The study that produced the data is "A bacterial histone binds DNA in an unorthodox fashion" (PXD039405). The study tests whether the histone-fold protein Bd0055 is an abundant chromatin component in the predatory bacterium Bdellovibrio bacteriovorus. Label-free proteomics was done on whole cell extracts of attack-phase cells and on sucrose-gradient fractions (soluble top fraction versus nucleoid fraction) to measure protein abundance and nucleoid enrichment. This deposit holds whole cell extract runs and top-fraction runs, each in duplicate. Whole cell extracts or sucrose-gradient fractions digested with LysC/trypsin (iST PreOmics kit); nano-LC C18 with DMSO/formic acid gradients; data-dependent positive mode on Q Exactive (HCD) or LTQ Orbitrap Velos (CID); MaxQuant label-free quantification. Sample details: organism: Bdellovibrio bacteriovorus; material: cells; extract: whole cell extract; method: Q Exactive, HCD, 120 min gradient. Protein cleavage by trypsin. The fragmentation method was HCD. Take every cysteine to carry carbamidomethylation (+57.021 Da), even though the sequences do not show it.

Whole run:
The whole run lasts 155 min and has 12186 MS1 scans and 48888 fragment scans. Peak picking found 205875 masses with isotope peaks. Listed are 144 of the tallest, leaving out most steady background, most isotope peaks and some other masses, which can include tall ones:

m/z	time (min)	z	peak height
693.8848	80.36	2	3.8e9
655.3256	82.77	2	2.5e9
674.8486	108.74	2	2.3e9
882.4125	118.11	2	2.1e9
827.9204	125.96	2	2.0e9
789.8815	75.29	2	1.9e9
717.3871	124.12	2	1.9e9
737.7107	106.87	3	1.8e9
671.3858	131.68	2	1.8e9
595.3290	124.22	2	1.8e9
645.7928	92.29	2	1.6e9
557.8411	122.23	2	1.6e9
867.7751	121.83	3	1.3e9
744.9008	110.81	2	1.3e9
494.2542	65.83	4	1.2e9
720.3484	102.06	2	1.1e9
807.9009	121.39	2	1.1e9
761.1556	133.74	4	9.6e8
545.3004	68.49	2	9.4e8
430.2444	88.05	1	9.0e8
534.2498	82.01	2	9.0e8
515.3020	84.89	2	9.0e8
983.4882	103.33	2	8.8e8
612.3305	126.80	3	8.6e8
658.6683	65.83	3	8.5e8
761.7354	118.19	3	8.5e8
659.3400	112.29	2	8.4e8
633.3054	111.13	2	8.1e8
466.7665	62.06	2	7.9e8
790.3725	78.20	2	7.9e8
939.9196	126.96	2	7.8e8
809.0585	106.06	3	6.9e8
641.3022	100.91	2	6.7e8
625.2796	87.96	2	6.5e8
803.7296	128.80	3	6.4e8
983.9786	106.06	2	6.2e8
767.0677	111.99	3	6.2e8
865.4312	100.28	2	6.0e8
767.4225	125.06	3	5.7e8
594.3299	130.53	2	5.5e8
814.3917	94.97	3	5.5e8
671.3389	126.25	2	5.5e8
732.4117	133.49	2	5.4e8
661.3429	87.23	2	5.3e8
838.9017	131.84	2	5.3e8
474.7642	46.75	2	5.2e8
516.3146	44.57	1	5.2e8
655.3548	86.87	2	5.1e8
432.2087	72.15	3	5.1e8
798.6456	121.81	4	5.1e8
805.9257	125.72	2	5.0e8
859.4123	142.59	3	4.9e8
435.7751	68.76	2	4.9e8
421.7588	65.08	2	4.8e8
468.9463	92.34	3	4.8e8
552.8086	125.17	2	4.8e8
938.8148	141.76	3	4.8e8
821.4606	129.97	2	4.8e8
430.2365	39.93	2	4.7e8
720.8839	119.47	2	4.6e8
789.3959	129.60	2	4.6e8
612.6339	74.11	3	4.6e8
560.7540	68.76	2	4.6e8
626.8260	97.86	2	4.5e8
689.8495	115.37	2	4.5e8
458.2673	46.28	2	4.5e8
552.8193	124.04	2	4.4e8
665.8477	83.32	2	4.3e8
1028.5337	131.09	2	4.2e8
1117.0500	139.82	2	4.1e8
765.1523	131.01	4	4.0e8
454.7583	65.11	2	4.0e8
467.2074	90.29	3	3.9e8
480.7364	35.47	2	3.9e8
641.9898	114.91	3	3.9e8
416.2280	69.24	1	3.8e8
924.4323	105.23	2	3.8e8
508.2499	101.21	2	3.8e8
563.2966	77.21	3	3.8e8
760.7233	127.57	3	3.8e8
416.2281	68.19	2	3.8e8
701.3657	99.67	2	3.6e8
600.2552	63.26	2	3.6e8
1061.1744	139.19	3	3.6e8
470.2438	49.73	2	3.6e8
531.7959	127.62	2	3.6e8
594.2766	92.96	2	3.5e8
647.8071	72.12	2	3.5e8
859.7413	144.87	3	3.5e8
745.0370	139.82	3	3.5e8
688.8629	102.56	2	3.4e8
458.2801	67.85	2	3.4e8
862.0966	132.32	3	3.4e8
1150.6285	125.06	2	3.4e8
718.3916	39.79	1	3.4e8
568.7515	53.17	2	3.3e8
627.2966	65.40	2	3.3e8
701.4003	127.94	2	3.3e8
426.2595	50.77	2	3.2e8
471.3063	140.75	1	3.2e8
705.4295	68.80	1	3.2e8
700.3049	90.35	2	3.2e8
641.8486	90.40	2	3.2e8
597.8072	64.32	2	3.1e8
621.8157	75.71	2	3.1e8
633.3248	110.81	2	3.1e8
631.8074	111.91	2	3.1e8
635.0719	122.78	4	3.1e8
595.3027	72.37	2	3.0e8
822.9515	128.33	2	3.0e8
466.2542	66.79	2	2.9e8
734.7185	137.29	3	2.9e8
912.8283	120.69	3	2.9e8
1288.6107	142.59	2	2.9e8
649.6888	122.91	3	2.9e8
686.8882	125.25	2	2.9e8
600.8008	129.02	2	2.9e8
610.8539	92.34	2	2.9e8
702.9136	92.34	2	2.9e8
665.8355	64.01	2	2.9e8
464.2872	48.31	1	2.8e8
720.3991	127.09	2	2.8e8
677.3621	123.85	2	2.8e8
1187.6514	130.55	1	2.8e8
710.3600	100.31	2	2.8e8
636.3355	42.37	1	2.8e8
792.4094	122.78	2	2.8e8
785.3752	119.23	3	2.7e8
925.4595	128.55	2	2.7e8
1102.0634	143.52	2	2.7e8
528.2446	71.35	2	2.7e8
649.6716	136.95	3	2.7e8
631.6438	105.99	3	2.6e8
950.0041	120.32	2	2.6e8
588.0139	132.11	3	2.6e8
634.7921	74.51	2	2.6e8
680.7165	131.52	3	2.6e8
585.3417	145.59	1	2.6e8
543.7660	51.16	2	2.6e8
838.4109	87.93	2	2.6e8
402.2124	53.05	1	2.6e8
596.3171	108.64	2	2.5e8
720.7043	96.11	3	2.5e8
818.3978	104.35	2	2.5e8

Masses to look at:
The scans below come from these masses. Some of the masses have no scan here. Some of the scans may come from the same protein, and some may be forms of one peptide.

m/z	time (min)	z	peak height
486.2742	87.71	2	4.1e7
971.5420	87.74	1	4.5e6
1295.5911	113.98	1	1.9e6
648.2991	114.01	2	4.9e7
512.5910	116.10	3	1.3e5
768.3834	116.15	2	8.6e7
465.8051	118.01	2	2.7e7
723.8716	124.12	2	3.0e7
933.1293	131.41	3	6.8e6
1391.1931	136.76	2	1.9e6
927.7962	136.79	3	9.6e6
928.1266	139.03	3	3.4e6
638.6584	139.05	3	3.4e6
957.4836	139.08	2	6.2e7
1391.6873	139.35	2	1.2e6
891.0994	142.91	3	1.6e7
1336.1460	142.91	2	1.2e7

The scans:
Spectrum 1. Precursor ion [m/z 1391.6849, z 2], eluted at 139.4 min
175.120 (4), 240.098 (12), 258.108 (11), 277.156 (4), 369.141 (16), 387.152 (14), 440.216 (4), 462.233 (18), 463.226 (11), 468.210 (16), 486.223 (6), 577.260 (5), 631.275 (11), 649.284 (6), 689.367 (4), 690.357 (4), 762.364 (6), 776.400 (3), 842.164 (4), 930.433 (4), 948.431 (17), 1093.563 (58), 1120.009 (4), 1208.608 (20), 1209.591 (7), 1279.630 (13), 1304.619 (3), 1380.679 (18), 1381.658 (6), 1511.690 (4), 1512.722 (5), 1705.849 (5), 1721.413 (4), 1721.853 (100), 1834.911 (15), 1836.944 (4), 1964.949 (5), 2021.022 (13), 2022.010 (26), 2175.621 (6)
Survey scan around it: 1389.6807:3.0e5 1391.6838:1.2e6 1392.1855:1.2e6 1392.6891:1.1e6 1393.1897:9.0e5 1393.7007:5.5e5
Explained peaks: 175.120 is y1 +R, 462.233 is y4 +GTE, 689.367 is y6 +IN, 1093.563 is y10, 1208.608 is y11 +N[Deamidated], 1279.630 is y12 +A, 1380.679 is y13 +T, 1511.690 is y14 +M, 1721.853 is y16 +PL, 1834.911 is y17 +I, 2021.022 is y19 +GE, 258.108 is b2 +EQ, 387.152 is b3 +E, 486.223 is b4 +V, 649.284 is b5 +Y, 762.364 is b6 +L, 948.431 is b8 +GE, 240.098 is b2-H2O, 369.141 is b3-H2O, 468.210 is b4-H2O, 631.275 is b5-H2O, 930.433 is b8-H2O, 277.156 is internal-YL, 2022.010 is y19 isotope
Top hit: EQEVYLGEIPLMTAN[Deamidated]GSFIINGTER 90%; or EQEVYLGEIPLMTANGSFIIN[Deamidated]GTER 10%
Too few site-determining ions to place the modification firmly.

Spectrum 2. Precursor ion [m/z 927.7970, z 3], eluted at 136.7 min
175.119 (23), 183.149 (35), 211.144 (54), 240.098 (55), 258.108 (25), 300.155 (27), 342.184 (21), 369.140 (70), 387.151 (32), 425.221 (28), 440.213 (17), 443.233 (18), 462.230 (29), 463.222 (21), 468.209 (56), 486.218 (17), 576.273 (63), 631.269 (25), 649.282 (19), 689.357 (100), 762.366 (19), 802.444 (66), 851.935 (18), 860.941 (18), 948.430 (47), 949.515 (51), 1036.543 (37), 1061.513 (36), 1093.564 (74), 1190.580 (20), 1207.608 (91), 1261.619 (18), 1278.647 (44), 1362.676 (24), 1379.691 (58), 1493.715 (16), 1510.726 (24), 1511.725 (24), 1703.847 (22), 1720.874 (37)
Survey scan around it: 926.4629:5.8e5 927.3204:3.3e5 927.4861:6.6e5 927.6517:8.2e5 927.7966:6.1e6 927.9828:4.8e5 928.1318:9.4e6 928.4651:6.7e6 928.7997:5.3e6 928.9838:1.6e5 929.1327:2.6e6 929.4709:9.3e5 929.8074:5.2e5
Relative to scan 1, the neutral mass is about 0.99 Da lighter. The peaks in common include that scan's b4, b5, b6, b8, y1, y4, y6 and y10. Moved by the same mass: that scan's y11 to 1207.608, y12 to 1278.647, y13 to 1379.691, y14 to 1510.726, y16 to 1720.874.
Explained peaks: 175.119 is y1 +R, 462.230 is y4 +GTE, 576.273 is y5 +N, 689.357 is y6 +I, 802.444 is y7 +I, 949.515 is y8 +F, 1036.543 is y9 +S, 1093.564 is y10 +G, 1207.608 is y11 +N, 1278.647 is y12 +A, 1379.691 is y13 +T, 1510.726 is y14 +M, 1720.874 is y16 +PL, 860.941 is y16 2+, 258.108 is b2 +EQ, 387.151 is b3 +E, 486.218 is b4 +V, 649.282 is b5 +Y, 762.366 is b6 +L, 948.430 is b8 +GE, 1061.513 is b9 +I, 1190.580 is y11-NH3, 1261.619 is y12-NH3, 1362.676 is y13-NH3, 1493.715 is y14-NH3, 1703.847 is y16-NH3, 851.935 is y16-H2O 2+, 240.098 is b2-H2O, 369.140 is b3-H2O, 468.209 is b4-H2O, 631.269 is b5-H2O, 183.149 is internal-IP-CO, 211.144 is internal-IP, 300.155 is internal-LGE, 342.184 is internal-PLM, 443.233 is internal-PLMT, 463.222 is internal-YLGE, 1511.725 is y14 isotope
Top hit: EQEVYLGEIPLMTANGSFIINGTER 99%

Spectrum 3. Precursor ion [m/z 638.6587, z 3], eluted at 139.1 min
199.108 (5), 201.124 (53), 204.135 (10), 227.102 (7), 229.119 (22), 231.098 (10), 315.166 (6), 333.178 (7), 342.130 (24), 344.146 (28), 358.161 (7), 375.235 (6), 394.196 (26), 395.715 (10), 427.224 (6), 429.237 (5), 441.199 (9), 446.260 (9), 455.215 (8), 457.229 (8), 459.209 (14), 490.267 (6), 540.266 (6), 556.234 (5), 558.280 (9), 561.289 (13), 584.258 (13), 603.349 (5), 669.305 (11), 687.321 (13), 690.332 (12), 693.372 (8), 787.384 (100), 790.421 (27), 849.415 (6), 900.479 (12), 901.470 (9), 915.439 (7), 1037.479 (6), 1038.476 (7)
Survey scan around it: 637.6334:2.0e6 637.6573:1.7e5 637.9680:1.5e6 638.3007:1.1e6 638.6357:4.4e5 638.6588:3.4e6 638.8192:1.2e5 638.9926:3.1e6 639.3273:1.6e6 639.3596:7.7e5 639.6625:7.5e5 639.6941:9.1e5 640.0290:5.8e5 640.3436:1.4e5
Explained peaks: 204.135 is y2 +GK, 333.178 is y3 +E, 446.260 is y4 +L, 561.289 is y5 +D, 690.332 is y6 +E, 787.384 is y7 +P, 394.196 is y7 2+, 229.119 is b2 +DL, 344.146 is b3 +D, 457.229 is b4 +I, 558.280 is b5 +T, 687.321 is b6 +E, 915.439 is b8 +LD, 315.166 is y3-H2O, 429.237 is y4-NH3, 540.266 is b5-H2O, 669.305 is b6-H2O, 201.124 is a2, 199.108 is internal-PE-CO, 227.102 is internal-PE, 231.098 is internal-TE, 342.130 is internal-PED, 358.161 is internal-ELD, 455.215 is internal-LPED, 459.209 is internal-DITE, 584.258 is internal-PEDLE
Top hit: DLDITELDVLPEDLEGK 99%
Probable co-eluting peptide: FGLPEVSLGLIPGFGGTVR (3+, m/z 639.36): 375.235 is y3, 693.372 is y7, 790.421 is y8, 900.479 is b9

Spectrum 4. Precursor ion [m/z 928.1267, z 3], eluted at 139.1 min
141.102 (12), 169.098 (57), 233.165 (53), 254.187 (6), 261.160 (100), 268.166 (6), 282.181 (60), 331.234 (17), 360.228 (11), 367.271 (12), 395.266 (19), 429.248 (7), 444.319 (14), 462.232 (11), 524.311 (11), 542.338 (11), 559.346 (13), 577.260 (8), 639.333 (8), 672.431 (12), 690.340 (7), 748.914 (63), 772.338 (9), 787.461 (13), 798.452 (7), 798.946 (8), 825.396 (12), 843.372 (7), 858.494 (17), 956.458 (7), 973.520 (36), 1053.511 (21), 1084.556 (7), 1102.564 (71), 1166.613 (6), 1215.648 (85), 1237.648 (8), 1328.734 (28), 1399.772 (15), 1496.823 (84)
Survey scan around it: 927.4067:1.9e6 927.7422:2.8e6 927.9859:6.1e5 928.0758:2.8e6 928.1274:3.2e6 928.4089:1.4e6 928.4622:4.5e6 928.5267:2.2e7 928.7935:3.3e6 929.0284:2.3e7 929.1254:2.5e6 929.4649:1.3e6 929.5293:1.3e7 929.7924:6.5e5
Explained peaks: 462.232 is y4, 577.260 is y5 +N[Deamidated], 690.340 is y6 +I
Top hit: EQEVYLGEIPLMTANGSFIIN[Deamidated]GTER 45%; or anything else 55%

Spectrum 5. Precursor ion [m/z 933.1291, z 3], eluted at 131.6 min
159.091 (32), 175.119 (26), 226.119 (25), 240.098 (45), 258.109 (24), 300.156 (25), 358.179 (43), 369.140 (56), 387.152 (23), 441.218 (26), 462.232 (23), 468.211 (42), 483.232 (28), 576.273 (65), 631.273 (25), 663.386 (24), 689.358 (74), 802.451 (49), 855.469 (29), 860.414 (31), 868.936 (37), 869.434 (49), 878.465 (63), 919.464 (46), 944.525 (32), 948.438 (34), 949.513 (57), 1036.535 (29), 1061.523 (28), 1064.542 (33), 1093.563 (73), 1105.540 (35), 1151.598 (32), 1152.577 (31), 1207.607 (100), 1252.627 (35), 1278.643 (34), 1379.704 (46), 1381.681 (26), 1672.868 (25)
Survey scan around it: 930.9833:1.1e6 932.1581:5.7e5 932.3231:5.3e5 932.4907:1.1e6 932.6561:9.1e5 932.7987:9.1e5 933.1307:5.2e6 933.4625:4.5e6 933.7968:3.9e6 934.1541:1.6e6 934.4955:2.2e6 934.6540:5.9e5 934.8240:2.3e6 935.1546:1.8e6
Against scan 2, this peptide measures about 16.00 Da heavier. The peaks in common include scan 2's y6, y7, y8, y9, y10, y11, y12 and y13. Moved by the same mass, divided by the ion's charge: scan 2's y16 2+ to 868.936.
Explained peaks: 175.119 is y1 +R, 462.232 is y4 +GTE, 576.273 is y5 +N, 689.358 is y6 +I, 802.451 is y7 +I, 949.513 is y8 +F, 1036.535 is y9 +S, 1093.563 is y10 +G, 1207.607 is y11 +N, 1278.643 is y12 +A, 1379.704 is y13 +T, 868.936 is y16 2+ +PLM[Oxidation], 258.109 is b2 +EQ, 387.152 is b3 +E, 948.438 is b8, 1061.523 is b9 +I, 1672.868 is y16-CH4SO, 860.414 is y16-NH3 2+, 240.098 is b2-H2O, 369.140 is b3-H2O, 468.211 is b4-H2O, 631.273 is b5-H2O, 300.156 is internal-LGE, 358.179 is internal-PLM[Oxidation], 869.434 is y16 2+ isotope
Top hit: EQEVYLGEIPLM[Oxidation]TANGSFIINGTER 99%

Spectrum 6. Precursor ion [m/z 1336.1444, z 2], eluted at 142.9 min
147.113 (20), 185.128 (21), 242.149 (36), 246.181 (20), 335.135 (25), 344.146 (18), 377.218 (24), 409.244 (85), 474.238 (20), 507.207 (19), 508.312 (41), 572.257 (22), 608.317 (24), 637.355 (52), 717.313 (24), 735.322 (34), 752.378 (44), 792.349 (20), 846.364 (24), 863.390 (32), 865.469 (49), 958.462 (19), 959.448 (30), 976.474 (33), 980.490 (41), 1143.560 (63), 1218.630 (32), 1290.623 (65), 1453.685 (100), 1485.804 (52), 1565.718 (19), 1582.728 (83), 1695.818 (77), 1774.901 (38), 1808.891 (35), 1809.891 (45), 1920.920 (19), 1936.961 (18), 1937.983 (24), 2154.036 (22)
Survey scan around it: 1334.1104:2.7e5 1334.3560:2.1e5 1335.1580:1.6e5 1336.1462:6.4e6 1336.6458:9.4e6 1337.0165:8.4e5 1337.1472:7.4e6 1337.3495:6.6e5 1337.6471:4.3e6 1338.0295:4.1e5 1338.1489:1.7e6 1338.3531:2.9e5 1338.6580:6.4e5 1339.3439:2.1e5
Explained peaks: 147.113 is y1 +K, 246.181 is y2 +V, 409.244 is y3 +Y, 508.312 is y4 +V, 637.355 is y5 +E, 752.378 is y6 +D, 865.469 is y7 +L, 980.490 is y8 +D, 1143.560 is y9 +Y, 1290.623 is y10 +F, 1453.685 is y11 +Y, 1582.728 is y12 +E, 1695.818 is y13 +L, 1808.891 is y14 +L, 1936.961 is y15 +Q, 185.128 is b2 +AL, 242.149 is b3 +G, 735.322 is b7, 863.390 is b8 +Q, 976.474 is b9 +L, 1565.718 is y12-NH3, 717.313 is b7-H2O, 846.364 is b8-NH3, 958.462 is b9-H2O, 959.448 is b9-NH3, 335.135 is internal-GYN, 344.146 is internal-DLD, 507.207 is internal-YDLD, 1809.891 is y14 isotope
Top hit: ALGYNSEQLLEYFYDLDEVYVK 99%

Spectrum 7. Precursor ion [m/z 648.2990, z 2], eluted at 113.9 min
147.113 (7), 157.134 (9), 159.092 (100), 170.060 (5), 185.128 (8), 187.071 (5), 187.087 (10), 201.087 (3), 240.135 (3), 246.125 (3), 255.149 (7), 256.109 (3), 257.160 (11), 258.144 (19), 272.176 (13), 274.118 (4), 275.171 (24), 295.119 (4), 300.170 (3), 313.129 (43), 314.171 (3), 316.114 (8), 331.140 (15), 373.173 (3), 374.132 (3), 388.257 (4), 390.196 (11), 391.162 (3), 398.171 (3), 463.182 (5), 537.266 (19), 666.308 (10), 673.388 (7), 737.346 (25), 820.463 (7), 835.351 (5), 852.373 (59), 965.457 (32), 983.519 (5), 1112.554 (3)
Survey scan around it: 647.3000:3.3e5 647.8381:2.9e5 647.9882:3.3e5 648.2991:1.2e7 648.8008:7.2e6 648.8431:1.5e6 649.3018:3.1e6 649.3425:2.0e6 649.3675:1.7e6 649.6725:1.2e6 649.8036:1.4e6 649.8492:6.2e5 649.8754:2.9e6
Explained peaks: 147.113 is y1 +K, 275.171 is y2 +Q, 390.196 is y3 +D, 537.266 is y4 +F, 666.308 is y5 +E, 737.346 is y6 +A, 852.373 is y7 +D, 965.457 is y8 +L, 331.140 is b3 +GSW, 257.160 is y2-H2O, 258.144 is y2-NH3, 373.173 is y3-NH3, 835.351 is y7-NH3, 313.129 is b3-H2O, 187.071 is internal-DA, 201.087 is internal-AE, 246.125 is internal-SW-CO, 256.109 is internal-SW-H2O, 272.176 is internal-WL-CO, 274.118 is internal-SW, 300.170 is internal-WL, 316.114 is internal-DAE, 391.162 is internal-FDQ, 463.182 is internal-DAEF, 159.092 is immonium W
Top hit: GSWLDAEFDQK 99%

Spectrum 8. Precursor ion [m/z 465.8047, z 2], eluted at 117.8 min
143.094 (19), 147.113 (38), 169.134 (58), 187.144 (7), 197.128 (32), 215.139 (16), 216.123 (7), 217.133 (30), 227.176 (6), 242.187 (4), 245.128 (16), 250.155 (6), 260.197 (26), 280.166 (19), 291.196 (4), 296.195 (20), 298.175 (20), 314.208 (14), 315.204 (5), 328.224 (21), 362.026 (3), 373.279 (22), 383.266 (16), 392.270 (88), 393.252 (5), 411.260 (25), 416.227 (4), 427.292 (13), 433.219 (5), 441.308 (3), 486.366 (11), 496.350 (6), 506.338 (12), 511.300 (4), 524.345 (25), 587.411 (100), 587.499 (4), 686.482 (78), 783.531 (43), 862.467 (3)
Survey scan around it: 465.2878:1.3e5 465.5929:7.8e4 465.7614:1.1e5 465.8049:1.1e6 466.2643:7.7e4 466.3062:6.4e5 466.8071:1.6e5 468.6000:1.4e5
Explained peaks: 147.113 is y1 +K, 260.197 is y2 +L, 373.279 is y3 +L, 486.366 is y4 +I, 587.411 is y5 +T, 686.482 is y6 +V, 783.531 is y7 +P, 392.270 is y7 2+, 245.128 is b2 +FP, 242.187 is y2-H2O, 383.266 is y7-H2O 2+, 217.133 is a2, 169.134 is internal-PV-CO, 187.144 is internal-TI-CO, 197.128 is internal-PV, 215.139 is internal-TI, 227.176 is internal-IL, 280.166 is internal-PVT-H2O, 296.195 is internal-VTI-H2O, 298.175 is internal-PVT, 314.208 is internal-VTI, 328.224 is internal-TIL, 411.260 is internal-PVTI, 427.292 is internal-VTIL, 441.308 is internal-TILL, 524.345 is internal-PVTIL
Top hit: FPVTILLK 99%

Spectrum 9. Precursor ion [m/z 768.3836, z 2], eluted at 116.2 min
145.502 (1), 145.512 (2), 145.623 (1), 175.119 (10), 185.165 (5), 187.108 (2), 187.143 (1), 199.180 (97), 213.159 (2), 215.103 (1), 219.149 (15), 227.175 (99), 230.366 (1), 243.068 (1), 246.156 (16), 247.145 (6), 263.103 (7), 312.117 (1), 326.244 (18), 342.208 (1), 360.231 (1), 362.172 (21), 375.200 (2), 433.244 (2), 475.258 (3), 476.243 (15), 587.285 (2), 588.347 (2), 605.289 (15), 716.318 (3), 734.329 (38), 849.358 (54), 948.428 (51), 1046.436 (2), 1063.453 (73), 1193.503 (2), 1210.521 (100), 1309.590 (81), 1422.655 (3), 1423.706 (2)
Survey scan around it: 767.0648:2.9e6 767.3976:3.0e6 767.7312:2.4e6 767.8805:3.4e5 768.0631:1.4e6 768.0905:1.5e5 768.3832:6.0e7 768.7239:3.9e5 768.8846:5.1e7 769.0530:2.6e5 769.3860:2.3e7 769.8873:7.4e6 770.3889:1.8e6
Explained peaks: 175.119 is y1 +R, 246.156 is y2 +A, 375.200 is y3 +E, 476.243 is y4 +T, 605.289 is y5 +E, 734.329 is y6 +E, 849.358 is y7 +D, 948.428 is y8 +V, 1063.453 is y9 +D, 1210.521 is y10 +F, 1309.590 is y11 +V, 227.175 is b2 +LI, 326.244 is b3 +V, 587.285 is y5-H2O, 716.318 is y6-H2O, 1046.436 is y9-NH3, 1193.503 is y10-NH3, 199.180 is a2, 185.165 is internal-IV-CO, 187.108 is internal-DV-CO, 213.159 is internal-IV, 215.103 is internal-DV, 219.149 is internal-VF-CO, 247.145 is internal-VF, 263.103 is internal-FD, 360.231 is internal-IVF, 362.172 is internal-VFD, 475.258 is internal-IVFD
Top hit: LIVFDVDEETEAR 99%

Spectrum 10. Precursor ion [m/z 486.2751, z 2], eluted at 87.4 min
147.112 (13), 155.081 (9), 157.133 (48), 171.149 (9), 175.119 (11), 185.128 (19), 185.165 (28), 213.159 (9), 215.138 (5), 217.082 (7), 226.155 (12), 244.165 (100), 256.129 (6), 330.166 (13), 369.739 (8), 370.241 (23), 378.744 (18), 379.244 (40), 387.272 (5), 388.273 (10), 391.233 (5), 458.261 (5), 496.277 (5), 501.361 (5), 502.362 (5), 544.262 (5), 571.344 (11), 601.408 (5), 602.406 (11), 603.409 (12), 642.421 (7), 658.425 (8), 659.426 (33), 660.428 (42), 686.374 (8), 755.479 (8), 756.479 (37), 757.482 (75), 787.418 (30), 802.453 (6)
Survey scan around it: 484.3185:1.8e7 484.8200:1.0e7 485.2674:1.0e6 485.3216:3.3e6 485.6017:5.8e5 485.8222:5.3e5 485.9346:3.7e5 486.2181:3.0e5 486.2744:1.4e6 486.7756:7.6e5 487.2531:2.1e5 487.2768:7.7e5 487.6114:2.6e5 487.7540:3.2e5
Explained peaks: 147.112 is y1 +K, 244.165 is y2 +P, 458.261 is y4 +VD, 571.344 is y5 +I, 686.374 is y6 +D, 787.418 is y7 +T, 185.128 is b2 +AL, 226.155 is y2-H2O, 496.277 is b5-H2O, 157.133 is a2, 330.166 is internal-LTD
Top hit: ALTDIVDPK 98%

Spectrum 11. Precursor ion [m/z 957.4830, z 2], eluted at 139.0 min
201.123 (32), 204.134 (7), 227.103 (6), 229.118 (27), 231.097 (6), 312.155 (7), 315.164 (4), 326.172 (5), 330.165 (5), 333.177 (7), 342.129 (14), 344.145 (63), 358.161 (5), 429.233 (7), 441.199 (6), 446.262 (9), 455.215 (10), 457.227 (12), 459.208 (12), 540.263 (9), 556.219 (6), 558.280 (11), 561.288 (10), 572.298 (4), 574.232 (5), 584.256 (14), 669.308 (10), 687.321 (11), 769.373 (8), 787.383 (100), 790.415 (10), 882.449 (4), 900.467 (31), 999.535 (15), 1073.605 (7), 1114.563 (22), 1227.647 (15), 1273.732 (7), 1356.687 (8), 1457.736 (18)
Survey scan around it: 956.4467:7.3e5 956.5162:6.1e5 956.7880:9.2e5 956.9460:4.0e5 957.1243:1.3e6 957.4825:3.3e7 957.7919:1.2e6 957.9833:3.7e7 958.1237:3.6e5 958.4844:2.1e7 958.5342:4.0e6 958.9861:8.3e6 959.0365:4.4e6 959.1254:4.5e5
The same neutral mass as scan 3, in a different charge state and at about the same time. Recurring here: that scan's b4, b5, b6, y2, y3, y4, y5 and y7.
Explained peaks: 204.134 is y2 +GK, 333.177 is y3 +E, 446.262 is y4 +L, 561.288 is y5 +D, 787.383 is y7 +PE, 900.467 is y8 +L, 999.535 is y9 +V, 1114.563 is y10 +D, 1227.647 is y11 +L, 1356.687 is y12 +E, 1457.736 is y13 +T, 229.118 is b2 +DL, 344.145 is b3 +D, 457.227 is b4 +I, 558.280 is b5 +T, 687.321 is b6 +E, 315.164 is y3-H2O, 429.233 is y4-NH3, 769.373 is y7-H2O, 882.449 is y8-H2O, 540.263 is b5-H2O, 669.308 is b6-H2O, 201.123 is a2, 227.103 is internal-PE, 231.097 is internal-TE, 312.155 is internal-DIT-H2O, 330.165 is internal-DIT, 342.129 is internal-PED, 358.161 is internal-ELD, 455.215 is internal-LPED, 459.208 is internal-DITE, 584.256 is internal-PEDLE
Top hit: DLDITELDVLPEDLEGK 99%

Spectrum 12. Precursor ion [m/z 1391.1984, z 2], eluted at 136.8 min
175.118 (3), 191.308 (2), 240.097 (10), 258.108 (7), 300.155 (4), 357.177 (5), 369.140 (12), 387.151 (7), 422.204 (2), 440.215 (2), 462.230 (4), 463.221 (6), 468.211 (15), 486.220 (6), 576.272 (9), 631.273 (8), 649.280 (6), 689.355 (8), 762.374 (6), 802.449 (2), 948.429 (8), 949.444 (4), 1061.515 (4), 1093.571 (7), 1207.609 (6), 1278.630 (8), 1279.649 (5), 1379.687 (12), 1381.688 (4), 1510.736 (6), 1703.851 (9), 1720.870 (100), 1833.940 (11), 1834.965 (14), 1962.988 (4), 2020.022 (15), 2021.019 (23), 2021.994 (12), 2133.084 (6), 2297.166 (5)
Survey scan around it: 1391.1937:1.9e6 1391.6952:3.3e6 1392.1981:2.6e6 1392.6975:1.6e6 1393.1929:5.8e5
Same neutral mass as scan 2, at another charge and at about the same time. Shared peaks include scan 2's y6, y7, y10, y11, y12, y13, y14 and y16.
Explained peaks: 175.118 is y1 +R, 462.230 is y4 +GTE, 576.272 is y5 +N, 689.355 is y6 +I, 802.449 is y7 +I, 1093.571 is y10 +GSF, 1207.609 is y11 +N, 1278.630 is y12 +A, 1379.687 is y13 +T, 1510.736 is y14 +M, 1720.870 is y16 +PL, 1833.940 is y17 +I, 1962.988 is y18 +E, 2020.022 is y19 +G, 2133.084 is y20 +L, 258.108 is b2 +EQ, 387.151 is b3 +E, 486.220 is b4 +V, 649.280 is b5 +Y, 762.374 is b6 +L, 948.429 is b8 +GE, 1061.515 is b9 +I, 1703.851 is y16-NH3, 240.097 is b2-H2O, 369.140 is b3-H2O, 468.211 is b4-H2O, 631.273 is b5-H2O, 300.155 is internal-LGE, 357.177 is internal-QEV, 463.221 is internal-YLGE, 2021.019 is y19 isotope
Top hit: EQEVYLGEIPLMTANGSFIINGTER 99%

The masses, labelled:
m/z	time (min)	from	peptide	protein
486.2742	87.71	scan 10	ALTDIVDPK	rpoB
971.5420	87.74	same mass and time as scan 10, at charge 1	ALTDIVDPK	rpoB
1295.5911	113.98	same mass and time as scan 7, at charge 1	GSWLDAEFDQK	rpoB
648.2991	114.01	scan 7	GSWLDAEFDQK	rpoB
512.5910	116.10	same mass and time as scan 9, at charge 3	LIVFDVDEETEAR	rpoB
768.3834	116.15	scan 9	LIVFDVDEETEAR	rpoB
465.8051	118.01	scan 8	FPVTILLK	rpoB
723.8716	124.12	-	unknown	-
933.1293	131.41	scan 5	EQEVYLGEIPLM[Oxidation]TANGSFIINGTER	rpoB
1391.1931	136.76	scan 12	EQEVYLGEIPLMTANGSFIINGTER	rpoB
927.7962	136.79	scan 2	EQEVYLGEIPLMTANGSFIINGTER	rpoB
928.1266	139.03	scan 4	EQEVYLGEIPLMTANGSFIIN[Deamidated]GTER (only a guess)	rpoB, if the peptide is right
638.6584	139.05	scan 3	DLDITELDVLPEDLEGK	rpoB
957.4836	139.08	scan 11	DLDITELDVLPEDLEGK	rpoB
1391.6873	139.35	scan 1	EQEVYLGEIPLMTAN[Deamidated]GSFIINGTER (site uncertain)	rpoB
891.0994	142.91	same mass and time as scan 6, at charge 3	ALGYNSEQLLEYFYDLDEVYVK	rpoB
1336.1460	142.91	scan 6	ALGYNSEQLLEYFYDLDEVYVK	rpoB

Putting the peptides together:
- Scans 1, 2, 3, 5, 6, 7, 8, 9, 10, 11 and 12: 7 peptides of DNA-directed RNA polymerase subunit beta (rpoB, Q6MJ09). These scans cover residues 118-130, 137-161, 199-209, 222-251, 269-277 and 299-315 of its 1412 residues. Scan 4 may belong here too.